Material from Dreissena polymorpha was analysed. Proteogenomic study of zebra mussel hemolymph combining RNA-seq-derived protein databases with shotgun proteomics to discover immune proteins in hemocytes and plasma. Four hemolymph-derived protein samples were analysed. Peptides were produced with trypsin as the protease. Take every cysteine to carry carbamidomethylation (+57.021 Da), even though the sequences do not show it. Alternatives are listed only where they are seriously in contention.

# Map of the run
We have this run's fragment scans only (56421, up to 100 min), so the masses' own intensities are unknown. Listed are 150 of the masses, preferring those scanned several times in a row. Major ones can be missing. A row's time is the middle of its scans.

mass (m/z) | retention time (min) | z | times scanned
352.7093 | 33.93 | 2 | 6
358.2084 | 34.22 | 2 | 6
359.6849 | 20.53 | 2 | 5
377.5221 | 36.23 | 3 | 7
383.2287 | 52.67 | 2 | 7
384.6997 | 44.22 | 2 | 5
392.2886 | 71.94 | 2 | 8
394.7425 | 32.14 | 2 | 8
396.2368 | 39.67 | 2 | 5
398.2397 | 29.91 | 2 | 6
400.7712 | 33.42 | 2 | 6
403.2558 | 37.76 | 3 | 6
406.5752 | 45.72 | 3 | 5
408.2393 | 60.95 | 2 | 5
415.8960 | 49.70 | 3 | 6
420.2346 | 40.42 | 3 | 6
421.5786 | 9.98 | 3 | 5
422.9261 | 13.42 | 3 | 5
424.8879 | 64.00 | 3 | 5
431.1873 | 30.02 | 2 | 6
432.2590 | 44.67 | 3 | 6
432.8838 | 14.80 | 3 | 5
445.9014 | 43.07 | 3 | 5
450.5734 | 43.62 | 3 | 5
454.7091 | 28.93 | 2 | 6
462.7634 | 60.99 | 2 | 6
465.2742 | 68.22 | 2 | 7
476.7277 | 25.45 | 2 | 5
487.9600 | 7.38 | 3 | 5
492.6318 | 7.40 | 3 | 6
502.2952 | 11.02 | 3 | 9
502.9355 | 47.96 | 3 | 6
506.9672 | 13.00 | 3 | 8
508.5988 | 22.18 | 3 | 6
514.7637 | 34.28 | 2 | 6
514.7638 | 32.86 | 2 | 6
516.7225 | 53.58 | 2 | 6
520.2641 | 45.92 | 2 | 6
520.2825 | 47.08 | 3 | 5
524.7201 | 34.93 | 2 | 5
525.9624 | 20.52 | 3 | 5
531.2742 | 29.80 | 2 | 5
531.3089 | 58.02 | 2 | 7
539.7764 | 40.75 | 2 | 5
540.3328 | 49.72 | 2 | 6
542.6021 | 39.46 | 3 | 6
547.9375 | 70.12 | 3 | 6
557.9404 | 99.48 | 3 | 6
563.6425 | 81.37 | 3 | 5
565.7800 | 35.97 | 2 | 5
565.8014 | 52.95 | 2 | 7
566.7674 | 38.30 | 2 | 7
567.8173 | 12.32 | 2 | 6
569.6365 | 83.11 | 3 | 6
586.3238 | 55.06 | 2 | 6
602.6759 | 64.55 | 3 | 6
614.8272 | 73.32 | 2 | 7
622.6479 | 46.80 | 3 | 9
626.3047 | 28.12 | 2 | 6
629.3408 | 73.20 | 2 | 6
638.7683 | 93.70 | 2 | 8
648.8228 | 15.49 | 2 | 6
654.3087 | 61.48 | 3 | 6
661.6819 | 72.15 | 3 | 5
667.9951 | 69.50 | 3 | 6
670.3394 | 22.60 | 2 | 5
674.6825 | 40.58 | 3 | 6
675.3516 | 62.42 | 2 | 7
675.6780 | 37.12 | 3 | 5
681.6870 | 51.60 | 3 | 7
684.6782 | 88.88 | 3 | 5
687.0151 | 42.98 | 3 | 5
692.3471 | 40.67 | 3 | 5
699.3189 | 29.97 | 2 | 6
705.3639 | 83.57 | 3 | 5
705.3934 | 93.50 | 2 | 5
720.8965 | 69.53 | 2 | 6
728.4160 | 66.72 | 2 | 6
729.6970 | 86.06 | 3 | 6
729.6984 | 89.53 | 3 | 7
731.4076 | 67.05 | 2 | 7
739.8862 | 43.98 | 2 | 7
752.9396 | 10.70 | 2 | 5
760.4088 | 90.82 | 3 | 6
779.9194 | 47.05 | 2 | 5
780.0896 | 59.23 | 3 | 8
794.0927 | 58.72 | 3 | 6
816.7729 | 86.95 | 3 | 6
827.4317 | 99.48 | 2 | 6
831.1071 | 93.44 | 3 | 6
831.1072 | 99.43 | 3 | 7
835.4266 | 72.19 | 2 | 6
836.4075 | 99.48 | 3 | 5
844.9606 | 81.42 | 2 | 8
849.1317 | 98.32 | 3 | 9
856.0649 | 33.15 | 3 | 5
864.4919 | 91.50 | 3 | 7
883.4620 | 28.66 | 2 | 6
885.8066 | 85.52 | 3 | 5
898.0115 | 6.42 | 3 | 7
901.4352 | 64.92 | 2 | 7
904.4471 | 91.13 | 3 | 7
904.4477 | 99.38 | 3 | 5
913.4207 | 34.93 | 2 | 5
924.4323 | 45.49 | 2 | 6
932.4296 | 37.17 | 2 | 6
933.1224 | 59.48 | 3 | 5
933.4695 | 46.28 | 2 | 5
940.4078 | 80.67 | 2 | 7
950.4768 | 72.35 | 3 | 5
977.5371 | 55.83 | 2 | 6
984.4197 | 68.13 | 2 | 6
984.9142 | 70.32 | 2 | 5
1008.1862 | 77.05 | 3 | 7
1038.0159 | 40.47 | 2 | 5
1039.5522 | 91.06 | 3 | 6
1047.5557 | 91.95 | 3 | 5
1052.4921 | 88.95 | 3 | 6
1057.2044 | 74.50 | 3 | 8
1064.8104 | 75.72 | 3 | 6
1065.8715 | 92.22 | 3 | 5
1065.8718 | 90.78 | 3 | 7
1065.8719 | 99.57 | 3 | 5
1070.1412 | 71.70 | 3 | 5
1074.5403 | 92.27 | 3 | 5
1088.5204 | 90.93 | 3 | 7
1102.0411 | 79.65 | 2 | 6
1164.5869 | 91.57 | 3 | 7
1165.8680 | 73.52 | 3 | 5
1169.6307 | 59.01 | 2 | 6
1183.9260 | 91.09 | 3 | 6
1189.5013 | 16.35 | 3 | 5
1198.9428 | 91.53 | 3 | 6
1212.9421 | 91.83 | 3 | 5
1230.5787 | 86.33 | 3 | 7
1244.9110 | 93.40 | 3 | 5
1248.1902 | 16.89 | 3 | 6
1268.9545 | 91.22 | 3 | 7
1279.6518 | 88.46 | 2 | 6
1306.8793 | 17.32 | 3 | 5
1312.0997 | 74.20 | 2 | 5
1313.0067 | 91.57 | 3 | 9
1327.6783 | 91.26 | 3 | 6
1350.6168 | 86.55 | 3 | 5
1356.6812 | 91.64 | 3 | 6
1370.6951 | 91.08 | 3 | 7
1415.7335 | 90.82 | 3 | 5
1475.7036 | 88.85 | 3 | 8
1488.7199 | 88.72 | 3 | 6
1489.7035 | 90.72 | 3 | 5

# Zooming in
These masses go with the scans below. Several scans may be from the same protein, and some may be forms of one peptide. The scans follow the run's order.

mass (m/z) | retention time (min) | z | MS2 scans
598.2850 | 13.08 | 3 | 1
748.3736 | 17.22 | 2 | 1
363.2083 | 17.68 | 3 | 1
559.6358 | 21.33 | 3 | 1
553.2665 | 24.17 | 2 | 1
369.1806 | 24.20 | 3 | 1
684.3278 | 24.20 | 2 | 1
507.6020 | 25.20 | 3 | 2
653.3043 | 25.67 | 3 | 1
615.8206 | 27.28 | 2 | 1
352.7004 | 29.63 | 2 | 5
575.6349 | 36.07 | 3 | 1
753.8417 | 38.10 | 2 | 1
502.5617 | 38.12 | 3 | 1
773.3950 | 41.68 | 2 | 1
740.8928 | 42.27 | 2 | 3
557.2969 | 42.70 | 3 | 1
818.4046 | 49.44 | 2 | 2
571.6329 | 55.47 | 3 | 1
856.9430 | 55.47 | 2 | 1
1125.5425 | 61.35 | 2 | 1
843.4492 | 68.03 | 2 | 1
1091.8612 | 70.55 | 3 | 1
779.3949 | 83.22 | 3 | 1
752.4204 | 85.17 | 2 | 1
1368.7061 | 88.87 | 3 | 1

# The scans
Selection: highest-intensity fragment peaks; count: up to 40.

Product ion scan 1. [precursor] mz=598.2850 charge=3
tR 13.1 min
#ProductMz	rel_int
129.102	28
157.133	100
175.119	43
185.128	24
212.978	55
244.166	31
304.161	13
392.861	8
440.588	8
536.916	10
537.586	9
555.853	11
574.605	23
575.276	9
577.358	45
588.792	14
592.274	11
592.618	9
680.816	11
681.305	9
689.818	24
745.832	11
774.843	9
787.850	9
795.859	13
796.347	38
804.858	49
Annotated peaks: [(157.133, "a2"), (175.119, "y1"), (185.128, "b2"), (304.161, "y2"), (574.605, "y14 3+"), (588.792, "y9 2+"), (681.305, "y11-NH3 2+"), (689.818, "y11 2+"), (745.832, "y12-NH3 2+"), (795.859, "y13-H2O 2+"), (796.347, "y13-NH3 2+"), (804.858, "y13 2+")]
Candidates:
1. ALTESDNSTREREER: 90%

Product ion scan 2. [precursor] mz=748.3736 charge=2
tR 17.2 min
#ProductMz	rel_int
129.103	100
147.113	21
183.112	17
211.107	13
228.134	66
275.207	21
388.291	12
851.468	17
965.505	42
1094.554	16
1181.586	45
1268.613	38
Annotated peaks: [(129.103, "y1-H2O"), (147.113, "y1"), (211.107, "b2-NH3"), (228.134, "b2"), (275.207, "y2"), (388.291, "y3"), (851.468, "y7"), (965.505, "y8"), (1094.554, "y9"), (1181.586, "y10"), (1268.613, "y11")]
Candidates:
1. LNSSENTCTTLKK: 99%

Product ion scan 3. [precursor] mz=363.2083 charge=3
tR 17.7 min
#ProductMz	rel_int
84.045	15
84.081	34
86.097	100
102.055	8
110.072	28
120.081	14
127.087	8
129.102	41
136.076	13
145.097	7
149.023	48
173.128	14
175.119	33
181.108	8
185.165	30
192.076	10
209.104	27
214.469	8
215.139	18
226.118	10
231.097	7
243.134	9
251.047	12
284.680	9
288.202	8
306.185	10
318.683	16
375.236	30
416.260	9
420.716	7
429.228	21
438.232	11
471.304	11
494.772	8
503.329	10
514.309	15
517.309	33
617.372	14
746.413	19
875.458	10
Annotated peaks: [(84.045, "Imm-E-H2O"), (84.081, "Imm-K-NH3"), (86.097, "Imm-L/I"), (102.055, "Imm-E"), (175.119, "y1"), (185.165, "a2"), (288.202, "y2"), (375.236, "y3"), (429.228, "y7-H2O 2+"), (438.232, "y7 2+"), (494.772, "y8 2+"), (503.329, "y4"), (617.372, "y5"), (746.413, "y6"), (875.458, "y7")]
Candidates:
1. VIEENKSLR: 99%

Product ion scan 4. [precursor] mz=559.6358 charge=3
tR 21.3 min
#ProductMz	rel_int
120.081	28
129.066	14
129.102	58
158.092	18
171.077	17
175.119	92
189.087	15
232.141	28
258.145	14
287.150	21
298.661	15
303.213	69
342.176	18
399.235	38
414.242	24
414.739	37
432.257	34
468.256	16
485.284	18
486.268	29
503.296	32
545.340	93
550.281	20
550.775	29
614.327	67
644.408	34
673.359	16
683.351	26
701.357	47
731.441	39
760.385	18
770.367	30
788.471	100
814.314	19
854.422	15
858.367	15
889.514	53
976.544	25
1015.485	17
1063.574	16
Annotated peaks: [(158.092, "y1-NH3"), (171.077, "internal ST-H2O"), (175.119, "y1"), (189.087, "internal ST"), (258.145, "internal EK"), (298.661, "b5-H2O 2+"), (303.213, "y2"), (342.176, "b6-H2O 2+"), (399.235, "b3"), (414.242, "y3-H2O"), (432.257, "y3"), (468.256, "b4-H2O"), (486.268, "b4"), (545.340, "y4"), (614.327, "b5"), (644.408, "y5"), (673.359, "a6"), (683.351, "b6-H2O"), (701.357, "b6"), (731.441, "y6"), (889.514, "y8"), (976.544, "y9"), (1015.485, "b10-H2O"), (1063.574, "y10")]
Candidates:
1. RLESQSSTGSVLEKR: 99%

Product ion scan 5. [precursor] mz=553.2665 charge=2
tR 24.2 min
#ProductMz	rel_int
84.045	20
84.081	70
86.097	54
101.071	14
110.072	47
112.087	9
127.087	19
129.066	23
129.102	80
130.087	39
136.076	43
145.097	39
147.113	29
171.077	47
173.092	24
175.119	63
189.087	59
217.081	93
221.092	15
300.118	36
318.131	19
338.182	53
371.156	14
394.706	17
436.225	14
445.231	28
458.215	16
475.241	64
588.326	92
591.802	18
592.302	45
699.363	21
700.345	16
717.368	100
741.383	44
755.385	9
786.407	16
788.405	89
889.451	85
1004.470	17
Annotated peaks: [(84.045, "Imm-E-H2O"), (86.097, "Imm-L/I"), (110.072, "Imm-H"), (112.087, "Imm-R-NH3"), (136.076, "Imm-Y"), (145.097, "internal TA-CO"), (173.092, "internal TA"), (175.119, "y1"), (189.087, "a2"), (217.081, "b2"), (300.118, "b3-H2O"), (318.131, "b3"), (338.182, "y2"), (371.156, "b4-H2O"), (394.706, "y6 2+"), (436.225, "y7-H2O 2+"), (445.231, "y7 2+"), (458.215, "y3-NH3"), (475.241, "y3"), (588.326, "y4"), (699.363, "y5-H2O"), (700.345, "y5-NH3"), (717.368, "y5"), (788.405, "y6"), (889.451, "y7"), (1004.470, "y8")]
Candidates:
1. TDTAELHYR: 99%

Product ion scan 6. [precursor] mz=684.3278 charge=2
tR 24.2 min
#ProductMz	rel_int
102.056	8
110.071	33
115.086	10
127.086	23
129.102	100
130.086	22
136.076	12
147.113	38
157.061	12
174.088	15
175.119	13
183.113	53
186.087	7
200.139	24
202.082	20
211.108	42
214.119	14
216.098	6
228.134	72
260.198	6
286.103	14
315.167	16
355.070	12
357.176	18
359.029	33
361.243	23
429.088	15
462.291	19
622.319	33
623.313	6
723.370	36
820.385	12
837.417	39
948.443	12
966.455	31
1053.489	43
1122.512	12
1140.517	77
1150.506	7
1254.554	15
Compared with scan 2, this peptide measures about 128.09 Da lighter. Shared peaks include scan 2's b2 and y1. Moved by the same mass: that scan's y3 to 260.198 (y2 here), y7 to 723.370 (y6 here), y8 to 837.417 (y7 here), y9 to 966.455 (y8 here), y10 to 1053.489 (y9 here).
Annotated peaks: [(102.056, "Imm-E"), (129.102, "y1-H2O"), (130.086, "y1-NH3"), (147.113, "y1"), (174.088, "internal NS-CO"), (200.139, "a2"), (202.082, "internal NS"), (211.108, "b2-NH3"), (216.098, "internal NT"), (228.134, "b2"), (260.198, "y2"), (315.167, "b3"), (361.243, "y3"), (462.291, "y4"), (622.319, "y5"), (723.370, "y6"), (820.385, "y7-NH3"), (837.417, "y7"), (948.443, "y8-H2O"), (966.455, "y8"), (1053.489, "y9"), (1122.512, "y10-H2O"), (1140.517, "y10"), (1254.554, "y11")]
Candidates:
1. LNSSENTCTTLK: 99%

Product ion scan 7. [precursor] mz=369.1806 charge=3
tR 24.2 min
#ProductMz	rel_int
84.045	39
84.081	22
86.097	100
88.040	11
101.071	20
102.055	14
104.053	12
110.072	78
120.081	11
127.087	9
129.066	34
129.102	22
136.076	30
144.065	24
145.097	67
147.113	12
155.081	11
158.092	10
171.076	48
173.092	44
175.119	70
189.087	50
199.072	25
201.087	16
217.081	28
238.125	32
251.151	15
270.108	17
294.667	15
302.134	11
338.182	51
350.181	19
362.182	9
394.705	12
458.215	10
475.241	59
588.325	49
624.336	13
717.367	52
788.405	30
Same neutral mass as scan 5, at another charge and at about the same time. Shared peaks include scan 5's b2, y1, y2, y3, y4, y5, y6 and y6 2+.
Annotated peaks: [(84.045, "Imm-E-H2O"), (86.097, "Imm-L/I"), (88.040, "Imm-D"), (102.055, "Imm-E"), (110.072, "Imm-H"), (136.076, "Imm-Y"), (145.097, "internal TA-CO"), (155.081, "internal TA-H2O"), (158.092, "y1-NH3"), (173.092, "internal TA"), (175.119, "y1"), (189.087, "a2"), (199.072, "b2-H2O"), (201.087, "internal AE"), (217.081, "b2"), (238.125, "y3 2+"), (251.151, "internal LH"), (294.667, "y4 2+"), (302.134, "internal TAE"), (338.182, "y2"), (350.181, "y5-H2O 2+"), (394.705, "y6 2+"), (458.215, "y3-NH3"), (475.241, "y3"), (588.325, "y4"), (717.367, "y5"), (788.405, "y6")]
Candidates:
1. TDTAELHYR: 99%

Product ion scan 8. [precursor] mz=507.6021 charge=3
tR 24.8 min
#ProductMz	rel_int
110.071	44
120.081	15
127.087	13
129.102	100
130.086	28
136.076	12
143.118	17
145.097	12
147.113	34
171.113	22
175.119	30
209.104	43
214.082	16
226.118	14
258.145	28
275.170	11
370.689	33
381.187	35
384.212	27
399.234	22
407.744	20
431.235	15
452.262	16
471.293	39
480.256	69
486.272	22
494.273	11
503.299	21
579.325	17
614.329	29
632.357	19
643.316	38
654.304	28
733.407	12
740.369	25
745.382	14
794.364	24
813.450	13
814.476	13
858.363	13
Compared with scan 4, this peptide measures about 156.10 Da lighter. The peaks in common include that scan's b3, b4 and b5. Moved by the same mass: scan 4's y2 to 147.113 (y1 here), y8 to 733.407 (y7 here).
Annotated peaks: [(127.087, "b2-NH3 2+"), (129.102, "y1-H2O"), (130.086, "y1-NH3"), (147.113, "y1"), (258.145, "y2-H2O"), (399.234, "b3"), (486.272, "b4"), (614.329, "b5"), (632.357, "y6"), (733.407, "y7")]
Candidates:
1. RLESQSSTGSVLEK: 90%

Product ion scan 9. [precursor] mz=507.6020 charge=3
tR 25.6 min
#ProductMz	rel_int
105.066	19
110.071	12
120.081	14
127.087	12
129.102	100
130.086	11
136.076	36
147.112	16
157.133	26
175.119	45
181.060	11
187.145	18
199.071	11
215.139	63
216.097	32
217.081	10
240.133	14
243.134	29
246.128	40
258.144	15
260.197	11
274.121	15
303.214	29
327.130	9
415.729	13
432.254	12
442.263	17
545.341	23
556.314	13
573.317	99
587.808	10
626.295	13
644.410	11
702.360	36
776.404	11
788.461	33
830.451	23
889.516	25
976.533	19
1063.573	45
Relative to scan 4, the neutral mass is about 156.10 Da lighter. The peaks in common include that scan's y1, y2, y3, y4, y5, y8, y9 and y10. Shifted by that mass: that scan's b3 to 243.134 (b2 here).
Annotated peaks: [(175.119, "y1"), (215.139, "a2"), (243.134, "b2"), (303.214, "y2"), (432.254, "y3"), (545.341, "y4"), (587.808, "y11-NH3 2+"), (644.410, "y5"), (788.461, "y7"), (889.516, "y8"), (976.533, "y9"), (1063.573, "y10")]
Candidates:
1. LESQSSTGSVLEKR: 99%

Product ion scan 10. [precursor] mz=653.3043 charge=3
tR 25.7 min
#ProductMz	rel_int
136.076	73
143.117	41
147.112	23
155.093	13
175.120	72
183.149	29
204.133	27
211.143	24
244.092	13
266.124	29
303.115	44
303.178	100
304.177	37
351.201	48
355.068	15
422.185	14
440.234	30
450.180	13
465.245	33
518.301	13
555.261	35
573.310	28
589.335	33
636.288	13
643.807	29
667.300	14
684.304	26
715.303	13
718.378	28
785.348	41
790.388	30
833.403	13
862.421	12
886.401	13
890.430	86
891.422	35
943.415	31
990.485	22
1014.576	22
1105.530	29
Annotated peaks: [(143.117, "a2"), (175.120, "y1"), (440.234, "y3"), (555.261, "y4"), (684.304, "y5"), (715.303, "y12 2+"), (785.348, "y6"), (886.401, "y7"), (943.415, "y8")]
Candidates:
1. AVPLM(+15.99)NENEGTTEDQHR picked at isotope +1: 90%

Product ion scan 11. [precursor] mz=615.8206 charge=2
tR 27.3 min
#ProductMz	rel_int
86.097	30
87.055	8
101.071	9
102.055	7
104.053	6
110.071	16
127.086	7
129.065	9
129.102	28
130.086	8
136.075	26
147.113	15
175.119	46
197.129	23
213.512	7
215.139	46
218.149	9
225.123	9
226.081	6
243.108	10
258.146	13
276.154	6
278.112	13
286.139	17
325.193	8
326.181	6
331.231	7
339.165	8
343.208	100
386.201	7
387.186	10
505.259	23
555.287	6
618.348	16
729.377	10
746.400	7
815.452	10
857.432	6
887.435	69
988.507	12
Annotated peaks: [(86.097, "Imm-L/I"), (87.055, "Imm-N"), (101.071, "Imm-Q"), (102.055, "a1"), (129.102, "y1-H2O"), (130.086, "y1-NH3"), (147.113, "y1"), (215.139, "a2"), (225.123, "b2-H2O"), (258.146, "y2-H2O"), (276.154, "y2"), (339.165, "b3-H2O"), (386.201, "y3-H2O"), (387.186, "y3-NH3"), (505.259, "y4"), (618.348, "y5"), (729.377, "y6-NH3"), (746.400, "y6"), (857.432, "y7-NH3"), (988.507, "y8")]
Candidates:
1. EINQQLTQEK: 99%

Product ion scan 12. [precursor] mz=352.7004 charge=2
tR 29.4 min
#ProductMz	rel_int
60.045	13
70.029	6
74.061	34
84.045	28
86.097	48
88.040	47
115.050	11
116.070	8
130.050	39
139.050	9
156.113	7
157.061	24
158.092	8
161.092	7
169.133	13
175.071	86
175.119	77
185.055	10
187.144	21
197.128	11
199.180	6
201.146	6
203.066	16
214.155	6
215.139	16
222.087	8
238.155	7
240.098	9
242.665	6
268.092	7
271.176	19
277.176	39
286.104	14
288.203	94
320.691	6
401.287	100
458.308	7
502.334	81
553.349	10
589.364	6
Annotated peaks: no ion series assigned
Candidates: no confident match

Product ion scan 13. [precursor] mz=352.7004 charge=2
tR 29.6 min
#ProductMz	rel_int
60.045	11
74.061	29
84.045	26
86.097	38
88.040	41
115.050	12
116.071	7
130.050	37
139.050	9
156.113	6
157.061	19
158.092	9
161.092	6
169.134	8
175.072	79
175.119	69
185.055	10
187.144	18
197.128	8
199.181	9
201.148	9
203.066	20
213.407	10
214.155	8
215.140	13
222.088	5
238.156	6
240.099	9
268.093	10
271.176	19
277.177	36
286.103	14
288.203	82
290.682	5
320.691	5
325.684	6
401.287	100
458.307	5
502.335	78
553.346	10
Annotated peaks: no ion series assigned
Candidates: not identified

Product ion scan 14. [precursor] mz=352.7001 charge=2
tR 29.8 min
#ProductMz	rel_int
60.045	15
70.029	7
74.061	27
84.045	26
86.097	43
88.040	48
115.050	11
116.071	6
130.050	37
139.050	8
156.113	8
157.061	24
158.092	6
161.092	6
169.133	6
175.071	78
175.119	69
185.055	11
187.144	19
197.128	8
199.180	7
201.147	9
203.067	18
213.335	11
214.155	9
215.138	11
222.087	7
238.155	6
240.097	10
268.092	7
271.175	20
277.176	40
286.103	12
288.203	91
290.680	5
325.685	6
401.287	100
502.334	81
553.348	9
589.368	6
Annotated peaks: no ion series assigned
Candidates: no reliable match

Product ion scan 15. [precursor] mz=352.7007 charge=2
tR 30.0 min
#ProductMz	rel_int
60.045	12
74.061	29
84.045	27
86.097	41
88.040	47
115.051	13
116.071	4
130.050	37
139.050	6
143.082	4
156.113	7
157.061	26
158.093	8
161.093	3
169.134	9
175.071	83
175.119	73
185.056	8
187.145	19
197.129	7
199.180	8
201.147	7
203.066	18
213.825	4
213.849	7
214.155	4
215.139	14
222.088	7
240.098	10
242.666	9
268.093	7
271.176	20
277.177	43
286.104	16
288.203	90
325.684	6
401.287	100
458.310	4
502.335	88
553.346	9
Annotated peaks: no ion series assigned
Candidates: not identified

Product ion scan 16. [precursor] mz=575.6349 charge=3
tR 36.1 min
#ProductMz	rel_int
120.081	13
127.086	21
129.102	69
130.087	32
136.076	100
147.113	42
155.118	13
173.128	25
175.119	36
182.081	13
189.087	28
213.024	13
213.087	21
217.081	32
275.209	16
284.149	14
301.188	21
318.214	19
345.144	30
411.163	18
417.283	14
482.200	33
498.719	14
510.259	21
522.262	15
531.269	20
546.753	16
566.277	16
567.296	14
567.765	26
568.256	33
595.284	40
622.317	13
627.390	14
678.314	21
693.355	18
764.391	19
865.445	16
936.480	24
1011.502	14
Annotated peaks: [(129.102, "y1-H2O"), (130.087, "y1-NH3"), (147.113, "y1"), (301.188, "y2-NH3"), (318.214, "y2"), (411.163, "b4"), (417.283, "y3"), (482.200, "b5"), (595.284, "b6")]
Candidates:
1. TGHDALTQEQNLVK(+43.01)K: 40%

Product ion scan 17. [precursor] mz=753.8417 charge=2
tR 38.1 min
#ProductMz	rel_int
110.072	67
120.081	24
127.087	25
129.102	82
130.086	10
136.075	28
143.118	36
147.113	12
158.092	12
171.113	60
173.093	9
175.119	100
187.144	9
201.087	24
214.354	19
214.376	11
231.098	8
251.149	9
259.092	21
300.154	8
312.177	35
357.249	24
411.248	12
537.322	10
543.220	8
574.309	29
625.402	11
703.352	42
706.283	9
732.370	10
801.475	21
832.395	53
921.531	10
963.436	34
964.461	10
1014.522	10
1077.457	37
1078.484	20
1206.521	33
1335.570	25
Annotated peaks: [(110.072, "Imm-H"), (136.075, "Imm-Y"), (143.118, "a2"), (158.092, "y1-NH3"), (171.113, "b2"), (173.093, "internal AE-CO"), (175.119, "y1"), (201.087, "internal AE"), (231.098, "internal EE-CO"), (259.092, "internal EE"), (300.154, "b3"), (312.177, "y2"), (411.248, "y3"), (574.309, "y4"), (703.352, "y5"), (832.395, "y6"), (963.436, "y7"), (1206.521, "y9"), (1335.570, "y10")]
Candidates:
1. VAEENMEEYVHR picked at isotope +1: 99%

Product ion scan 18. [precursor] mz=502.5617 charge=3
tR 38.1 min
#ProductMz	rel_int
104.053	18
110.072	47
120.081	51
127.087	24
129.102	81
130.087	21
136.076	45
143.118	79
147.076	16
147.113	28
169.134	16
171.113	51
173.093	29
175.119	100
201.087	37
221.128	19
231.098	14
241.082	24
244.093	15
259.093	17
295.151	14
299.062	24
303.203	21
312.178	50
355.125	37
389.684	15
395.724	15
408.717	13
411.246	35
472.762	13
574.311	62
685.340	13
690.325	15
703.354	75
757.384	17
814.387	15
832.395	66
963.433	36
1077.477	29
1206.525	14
Annotated peaks: [(104.053, "Imm-M"), (110.072, "Imm-H"), (136.076, "Imm-Y"), (143.118, "a2"), (171.113, "b2"), (173.093, "internal AE-CO"), (175.119, "y1"), (201.087, "internal AE"), (231.098, "internal EE-CO"), (241.082, "internal EE-H2O"), (244.093, "internal EN"), (259.093, "internal EE"), (295.151, "y2-NH3"), (312.178, "y2"), (411.246, "y3"), (574.311, "y4"), (685.340, "y5-H2O"), (703.354, "y5"), (814.387, "y6-H2O"), (832.395, "y6"), (963.433, "y7"), (1077.477, "y8"), (1206.525, "y9")]
Candidates:
1. VAEENMEEYVHR: 99%

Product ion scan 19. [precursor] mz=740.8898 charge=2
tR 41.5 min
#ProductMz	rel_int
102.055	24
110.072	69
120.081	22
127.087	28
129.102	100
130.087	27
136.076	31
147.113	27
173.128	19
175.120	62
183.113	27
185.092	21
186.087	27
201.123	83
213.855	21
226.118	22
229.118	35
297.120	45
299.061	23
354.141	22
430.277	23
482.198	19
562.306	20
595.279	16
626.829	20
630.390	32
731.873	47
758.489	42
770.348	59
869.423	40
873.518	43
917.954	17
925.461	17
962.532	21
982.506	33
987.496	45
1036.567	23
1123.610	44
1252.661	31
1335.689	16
Annotated peaks: [(102.055, "a1"), (136.076, "Imm-Y"), (175.120, "y1"), (201.123, "a2"), (229.118, "b2"), (562.306, "y9 2+"), (626.829, "y10 2+"), (630.390, "y5"), (731.873, "p-H2O 2+"), (758.489, "y6"), (873.518, "y7"), (1036.567, "y8"), (1123.610, "y9"), (1252.661, "y10")]
Candidates:
1. EVESYDKTLLQR: 99%

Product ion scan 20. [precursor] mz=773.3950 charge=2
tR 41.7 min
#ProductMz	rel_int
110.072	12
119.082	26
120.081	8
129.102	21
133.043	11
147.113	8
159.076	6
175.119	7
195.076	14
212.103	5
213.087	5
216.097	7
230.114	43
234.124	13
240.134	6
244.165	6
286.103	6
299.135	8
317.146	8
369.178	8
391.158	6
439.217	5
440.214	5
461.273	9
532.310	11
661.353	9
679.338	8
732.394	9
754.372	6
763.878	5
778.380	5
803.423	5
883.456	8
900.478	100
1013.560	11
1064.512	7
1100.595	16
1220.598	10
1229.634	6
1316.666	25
Annotated peaks: [(129.102, "y1-H2O"), (147.113, "y1"), (212.103, "b2-H2O"), (213.087, "b2-NH3"), (216.097, "internal QS"), (230.114, "b2"), (240.134, "internal PAA"), (299.135, "b3-H2O"), (317.146, "b3"), (369.178, "internal PAAE"), (440.214, "internal PAAEA"), (461.273, "y4"), (532.310, "y5"), (661.353, "y6"), (732.394, "y7"), (803.423, "y8"), (883.456, "y9-NH3"), (900.478, "y9"), (1013.560, "y10"), (1100.595, "y11"), (1229.634, "y12"), (1316.666, "y13")]
Candidates:
1. TQSESLPAAEANSLK: 99%

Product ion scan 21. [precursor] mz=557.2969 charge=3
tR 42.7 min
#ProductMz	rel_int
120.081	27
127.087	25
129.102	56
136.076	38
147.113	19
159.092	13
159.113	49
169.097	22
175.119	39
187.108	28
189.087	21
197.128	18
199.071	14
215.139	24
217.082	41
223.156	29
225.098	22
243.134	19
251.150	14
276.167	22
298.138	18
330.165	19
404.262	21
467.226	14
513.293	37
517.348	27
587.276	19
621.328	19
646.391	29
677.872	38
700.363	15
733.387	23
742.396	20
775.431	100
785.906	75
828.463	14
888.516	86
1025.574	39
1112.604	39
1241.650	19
Annotated peaks: [(159.113, "a2"), (169.097, "b2-H2O"), (175.119, "y1"), (187.108, "b2"), (189.087, "internal SE-CO"), (199.071, "internal SE-H2O"), (215.139, "internal EL-CO"), (217.082, "internal SE"), (223.156, "internal HI-CO"), (225.098, "internal SH"), (243.134, "internal EL"), (251.150, "internal HI"), (276.167, "y2"), (298.138, "b3-H2O"), (330.165, "internal SEL"), (404.262, "y3"), (467.226, "internal LESH"), (513.293, "y8 2+"), (517.348, "y4"), (621.328, "y10 2+"), (646.391, "y5"), (677.872, "y11 2+"), (733.387, "y12-H2O 2+"), (742.396, "y12 2+"), (775.431, "y6"), (785.906, "y13 2+"), (888.516, "y7"), (1025.574, "y8"), (1112.604, "y9"), (1241.650, "y10")]
Candidates:
1. VSELESHIEELKTR: 99%

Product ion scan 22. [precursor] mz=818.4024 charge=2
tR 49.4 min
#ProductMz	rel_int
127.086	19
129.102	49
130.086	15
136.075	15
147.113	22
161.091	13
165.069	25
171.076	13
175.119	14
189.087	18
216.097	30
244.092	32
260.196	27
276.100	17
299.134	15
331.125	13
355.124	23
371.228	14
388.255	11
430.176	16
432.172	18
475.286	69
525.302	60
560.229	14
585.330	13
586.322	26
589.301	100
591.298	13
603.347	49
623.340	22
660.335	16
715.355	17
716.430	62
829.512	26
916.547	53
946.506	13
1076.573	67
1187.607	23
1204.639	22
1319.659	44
Annotated peaks: [(129.102, "y1-H2O"), (130.086, "y1-NH3"), (147.113, "y1"), (161.091, "a2"), (171.076, "b2-H2O"), (189.087, "b2"), (216.097, "internal SQ"), (244.092, "internal QD"), (260.196, "y2"), (299.134, "b3-H2O"), (331.125, "internal SQD"), (371.228, "y3-NH3"), (388.255, "y3"), (432.172, "b4"), (475.286, "y4"), (560.229, "b5"), (585.330, "y5-H2O"), (586.322, "y5-NH3"), (603.347, "y5"), (660.335, "y11 2+"), (715.355, "y12-H2O 2+"), (716.430, "y6"), (829.512, "y7"), (916.547, "y8"), (1076.573, "y9"), (1187.607, "y10-NH3"), (1204.639, "y10"), (1319.659, "y11")]
Candidates:
1. TSQDQCSLLQSQLK: 99%

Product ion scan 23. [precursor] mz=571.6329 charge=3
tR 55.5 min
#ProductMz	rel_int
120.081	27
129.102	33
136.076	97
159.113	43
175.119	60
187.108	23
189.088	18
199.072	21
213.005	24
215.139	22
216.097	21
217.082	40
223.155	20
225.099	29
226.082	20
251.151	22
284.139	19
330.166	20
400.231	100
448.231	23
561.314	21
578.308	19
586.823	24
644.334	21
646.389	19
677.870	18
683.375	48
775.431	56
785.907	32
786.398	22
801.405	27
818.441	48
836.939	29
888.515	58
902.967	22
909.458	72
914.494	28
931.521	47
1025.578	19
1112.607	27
Annotated peaks: no ion series assigned
Candidates: none found

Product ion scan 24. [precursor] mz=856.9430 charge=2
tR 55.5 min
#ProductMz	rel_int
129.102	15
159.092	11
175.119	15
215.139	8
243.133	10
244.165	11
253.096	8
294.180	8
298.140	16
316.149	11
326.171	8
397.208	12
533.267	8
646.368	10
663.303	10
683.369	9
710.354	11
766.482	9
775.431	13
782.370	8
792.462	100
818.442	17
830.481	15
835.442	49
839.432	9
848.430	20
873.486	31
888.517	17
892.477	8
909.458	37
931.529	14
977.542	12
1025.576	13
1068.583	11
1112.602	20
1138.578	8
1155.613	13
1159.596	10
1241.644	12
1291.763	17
Annotated peaks: [(175.119, "y1"), (298.140, "b3-H2O"), (316.149, "b3"), (710.354, "b12-H2O 2+"), (782.370, "b7"), (818.442, "y6"), (848.430, "p-NH3 2+"), (931.529, "y7"), (1068.583, "y8"), (1138.578, "y9-NH3"), (1155.613, "y9")]
Candidates:
1. VSELESHIEELK(+43.01)TR: 35%

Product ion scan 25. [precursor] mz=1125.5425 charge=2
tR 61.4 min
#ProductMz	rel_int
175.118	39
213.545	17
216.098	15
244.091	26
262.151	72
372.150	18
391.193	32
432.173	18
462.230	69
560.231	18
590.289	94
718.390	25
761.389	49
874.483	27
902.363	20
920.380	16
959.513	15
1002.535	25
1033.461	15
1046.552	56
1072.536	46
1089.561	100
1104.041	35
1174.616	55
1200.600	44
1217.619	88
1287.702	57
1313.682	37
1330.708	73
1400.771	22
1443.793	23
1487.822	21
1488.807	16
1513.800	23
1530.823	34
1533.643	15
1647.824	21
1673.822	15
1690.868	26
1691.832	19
Compared with scan 22, this peptide measures about 614.28 Da heavier. The peaks in common include scan 22's b4 and b5. Shifted by that mass: scan 22's y1 to 761.389 (y6 here), y3 to 1002.535 (y8 here), y4 to 1089.561 (y9 here), y5 to 1217.619 (y10 here), y6 to 1330.708 (y11 here).
Annotated peaks: [(175.118, "y1"), (216.098, "internal SQ"), (244.091, "internal QD"), (262.151, "y2"), (372.150, "internal QDQ"), (391.193, "y3"), (432.173, "b4"), (462.230, "y4"), (560.231, "b5"), (590.289, "y5"), (761.389, "y6"), (902.363, "b8-H2O"), (920.380, "b8"), (1002.535, "y8"), (1033.461, "b9"), (1072.536, "y9-NH3"), (1089.561, "y9"), (1200.600, "y10-NH3"), (1217.619, "y10"), (1313.682, "y11-NH3"), (1330.708, "y11"), (1443.793, "y12"), (1513.800, "y13-NH3"), (1530.823, "y13"), (1673.822, "y14-NH3"), (1690.868, "y14")]
Candidates:
1. TSQDQCSLLQSQLK(+43.01)QAESR: 90%

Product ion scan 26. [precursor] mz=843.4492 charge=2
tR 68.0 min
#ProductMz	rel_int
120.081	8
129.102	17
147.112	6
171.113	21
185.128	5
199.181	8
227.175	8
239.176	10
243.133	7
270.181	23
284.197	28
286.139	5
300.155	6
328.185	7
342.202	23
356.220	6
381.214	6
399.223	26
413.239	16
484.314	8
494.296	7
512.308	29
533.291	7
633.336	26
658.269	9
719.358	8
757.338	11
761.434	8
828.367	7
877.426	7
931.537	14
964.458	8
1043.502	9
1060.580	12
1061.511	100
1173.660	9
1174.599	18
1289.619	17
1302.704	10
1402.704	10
Annotated peaks: [(129.102, "y1-H2O"), (147.112, "y1"), (171.113, "b2"), (185.128, "internal AI"), (199.181, "internal IL-CO"), (227.175, "internal IL"), (284.197, "b3"), (300.155, "internal EVA"), (342.202, "internal ILD"), (413.239, "internal AILD"), (484.314, "a5"), (494.296, "b5-H2O"), (512.308, "b5"), (533.291, "y5"), (719.358, "y7"), (877.426, "y9"), (964.458, "y10"), (1043.502, "y11-H2O"), (1061.511, "y11"), (1174.599, "y12"), (1289.619, "y13"), (1402.704, "y14")]
Candidates:
1. VAILDLPSSAGEEVASK: 99%

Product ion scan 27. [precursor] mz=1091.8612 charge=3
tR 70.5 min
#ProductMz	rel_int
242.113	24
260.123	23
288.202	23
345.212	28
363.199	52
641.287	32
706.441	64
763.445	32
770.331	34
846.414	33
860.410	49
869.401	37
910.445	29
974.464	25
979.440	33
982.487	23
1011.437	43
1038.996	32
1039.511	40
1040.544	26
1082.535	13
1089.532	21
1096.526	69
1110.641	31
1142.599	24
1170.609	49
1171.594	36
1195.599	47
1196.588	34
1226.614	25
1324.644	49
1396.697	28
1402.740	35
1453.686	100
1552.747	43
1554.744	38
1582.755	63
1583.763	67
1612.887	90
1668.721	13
Annotated peaks: [(363.199, "y3"), (641.287, "y5"), (763.445, "b7"), (770.331, "y6"), (860.410, "b15 2+"), (869.401, "y7"), (974.464, "b17 2+"), (982.487, "y8"), (1038.996, "b18 2+"), (1096.526, "y9"), (1142.599, "a10"), (1170.609, "b10"), (1195.599, "y10"), (1324.644, "y11"), (1396.697, "b12"), (1552.747, "y13"), (1582.755, "b14"), (1583.763, "b14 13C")]
Candidates:
1. LLPARPDFEMPEGEHVEEVNLVEYDSTR picked at isotope +2: 99%

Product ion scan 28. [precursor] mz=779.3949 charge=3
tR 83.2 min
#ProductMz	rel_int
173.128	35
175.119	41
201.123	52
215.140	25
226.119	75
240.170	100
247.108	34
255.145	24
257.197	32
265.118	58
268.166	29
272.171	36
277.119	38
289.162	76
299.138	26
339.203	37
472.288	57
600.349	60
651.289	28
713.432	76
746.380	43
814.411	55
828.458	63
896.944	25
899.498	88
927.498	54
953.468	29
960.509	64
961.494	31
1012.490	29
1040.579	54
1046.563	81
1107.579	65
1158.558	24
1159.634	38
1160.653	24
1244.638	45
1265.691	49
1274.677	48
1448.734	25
Annotated peaks: [(173.128, "a2"), (175.119, "y1"), (201.123, "b2"), (289.162, "y2"), (746.380, "y6"), (896.944, "y15 2+"), (960.509, "y8"), (1107.579, "y9"), (1244.638, "y10"), (1448.734, "y12")]
Candidates:
1. ISLTEALCGFHFTITQLDNR: 90%

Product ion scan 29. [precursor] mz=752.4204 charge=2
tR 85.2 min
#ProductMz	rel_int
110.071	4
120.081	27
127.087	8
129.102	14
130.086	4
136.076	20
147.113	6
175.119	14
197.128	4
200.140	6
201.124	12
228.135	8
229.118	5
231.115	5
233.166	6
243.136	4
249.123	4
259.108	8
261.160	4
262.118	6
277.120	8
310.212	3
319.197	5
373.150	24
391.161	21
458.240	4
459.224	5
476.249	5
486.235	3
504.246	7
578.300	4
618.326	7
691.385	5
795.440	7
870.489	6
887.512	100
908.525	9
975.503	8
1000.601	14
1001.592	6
Annotated peaks: [(120.081, "Imm-F"), (175.119, "y1"), (197.128, "internal PV"), (200.140, "internal NL-CO"), (228.135, "internal NL"), (233.166, "internal IF-CO"), (249.123, "a2"), (259.108, "b2-H2O"), (261.160, "internal IF"), (262.118, "internal FN"), (277.120, "b2"), (310.212, "internal LPV"), (373.150, "b3-H2O"), (391.161, "b3"), (476.249, "a4"), (486.235, "b4-H2O"), (504.246, "b4"), (578.300, "y4"), (691.385, "y5"), (795.440, "b7-H2O"), (870.489, "y7-NH3"), (887.512, "y7"), (908.525, "b8-H2O"), (1000.601, "y8")]
Candidates:
1. EFNLLPVIFQQR: 99%

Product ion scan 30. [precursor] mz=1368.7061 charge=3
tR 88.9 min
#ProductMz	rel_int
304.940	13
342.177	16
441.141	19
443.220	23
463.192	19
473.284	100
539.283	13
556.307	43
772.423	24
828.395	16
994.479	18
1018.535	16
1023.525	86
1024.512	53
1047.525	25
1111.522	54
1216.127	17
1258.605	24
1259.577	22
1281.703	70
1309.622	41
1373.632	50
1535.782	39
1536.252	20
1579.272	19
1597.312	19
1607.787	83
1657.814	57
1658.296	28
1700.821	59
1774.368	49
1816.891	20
Annotated peaks: [(342.177, "internal NNL"), (443.220, "b4"), (473.284, "y4"), (539.283, "b5-NH3"), (556.307, "b5"), (772.423, "y7"), (1023.525, "y18 2+"), (1281.703, "y12"), (1535.782, "y28 2+"), (1579.272, "y29 2+"), (1607.787, "y30 2+"), (1657.814, "b31-NH3 2+"), (1700.821, "y32 2+"), (1774.368, "y33 2+")]
Candidates:
1. LTNNLFSVGSGSVYAYGVLDSGYRWDLPVAEALDLGQR picked at isotope +1: 90%

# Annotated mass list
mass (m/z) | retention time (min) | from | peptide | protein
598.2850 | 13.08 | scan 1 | ALTESDNSTREREER | Uncharacterized protein (A0A9D4QX75)
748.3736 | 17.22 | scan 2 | LNSSENTCTTLKK | Uncharacterized protein (A0A9D4QX75)
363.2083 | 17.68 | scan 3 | VIEENKSLR | Uncharacterized protein (A0A9D4QX75)
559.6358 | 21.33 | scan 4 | RLESQSSTGSVLEKR | Uncharacterized protein (A0A9D4QX75)
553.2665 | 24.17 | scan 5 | TDTAELHYR | Proteasome subunit beta (A0A9D4DZV2)
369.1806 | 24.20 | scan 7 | TDTAELHYR | Proteasome subunit beta (A0A9D4DZV2)
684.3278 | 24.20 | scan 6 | LNSSENTCTTLK | Uncharacterized protein (A0A9D4QX75)
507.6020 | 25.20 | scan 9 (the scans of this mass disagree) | LESQSSTGSVLEKR | Uncharacterized protein (A0A9D4QX75)
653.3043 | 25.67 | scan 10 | AVPLM(+15.99)NENEGTTEDQHR picked at isotope +1 | 3-hydroxyacyl-CoA dehydrogenase type-2 (A0A9D4RRT7)
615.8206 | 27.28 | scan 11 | EINQQLTQEK | Uncharacterized protein (A0A9D4QX75)
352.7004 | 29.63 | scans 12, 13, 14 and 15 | unlabelled | -
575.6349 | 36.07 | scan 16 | TGHDALTQEQNLVK(+43.01)K (only a guess) | Uncharacterized protein (A0A9D4QX75), if the peptide is right
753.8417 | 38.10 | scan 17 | VAEENMEEYVHR picked at isotope +1 | Uncharacterized protein (A0A9D4QX75)
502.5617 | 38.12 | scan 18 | VAEENMEEYVHR | Uncharacterized protein (A0A9D4QX75)
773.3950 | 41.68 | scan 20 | TQSESLPAAEANSLK | Uncharacterized protein (A0A9D4QX75)
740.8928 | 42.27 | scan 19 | EVESYDKTLLQR | Uncharacterized protein (A0A9D4QX75)
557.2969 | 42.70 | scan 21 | VSELESHIEELKTR | Uncharacterized protein (A0A9D4QX75)
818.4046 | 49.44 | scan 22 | TSQDQCSLLQSQLK | Uncharacterized protein (A0A9D4QX75)
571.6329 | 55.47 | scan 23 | unlabelled | -
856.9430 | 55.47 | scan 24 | VSELESHIEELK(+43.01)TR (only a guess) | Uncharacterized protein (A0A9D4QX75), if the peptide is right
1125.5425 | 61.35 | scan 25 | TSQDQCSLLQSQLK(+43.01)QAESR | Uncharacterized protein (A0A9D4QX75)
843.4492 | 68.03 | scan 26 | VAILDLPSSAGEEVASK | 3-hydroxyacyl-CoA dehydrogenase type-2 (A0A9D4RRT7)
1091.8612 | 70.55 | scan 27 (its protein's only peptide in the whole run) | LLPARPDFEMPEGEHVEEVNLVEYDSTR picked at isotope +2 | Uncharacterized protein (A0A9D4IHF7) (rests on one peptide)
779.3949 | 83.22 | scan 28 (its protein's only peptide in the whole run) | ISLTEALCGFHFTITQLDNR | Uncharacterized protein (A0A9D4IHF7) (rests on one peptide)
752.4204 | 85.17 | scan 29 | EFNLLPVIFQQR | Protein-serine/threonine kinase (A0A9D4BE63)
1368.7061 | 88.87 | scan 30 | LTNNLFSVGSGSVYAYGVLDSGYRWDLPVAEALDLGQR picked at isotope +1 | Proteasome subunit beta (A0A9D4DZV2)

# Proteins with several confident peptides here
- Scans 1, 2, 3, 4, 6, 8, 9, 11, 17, 18, 19, 20, 21, 22 and 25: 14 peptides of Uncharacterized protein (DPMN_088340, A0A9D4QX75). These scans cover residues 115-126, 263-272, 334-342, 348-362, 379-391, 402-416, 465-479, 643-654, 703-716 and 817-835 of its 955 residues. Scans 16 and 24 may belong here too.
- Scans 5, 7 and 30: 2 peptides of Proteasome subunit beta (DPMN_171517, A0A9D4DZV2). These scans cover residues 201-238 and 270-278 of its 286 residues.
- Scans 10 and 26: 2 peptides of 3-hydroxyacyl-CoA dehydrogenase type-2 (DPMN_000491, A0A9D4RRT7). These scans cover residues 36-52 and 135-151 of its 265 residues.
- Scans 27 and 28: 2 peptides of Uncharacterized protein (DPMN_175636, A0A9D4IHF7). These scans cover residues 278-297 and 359-386 of its 418 residues.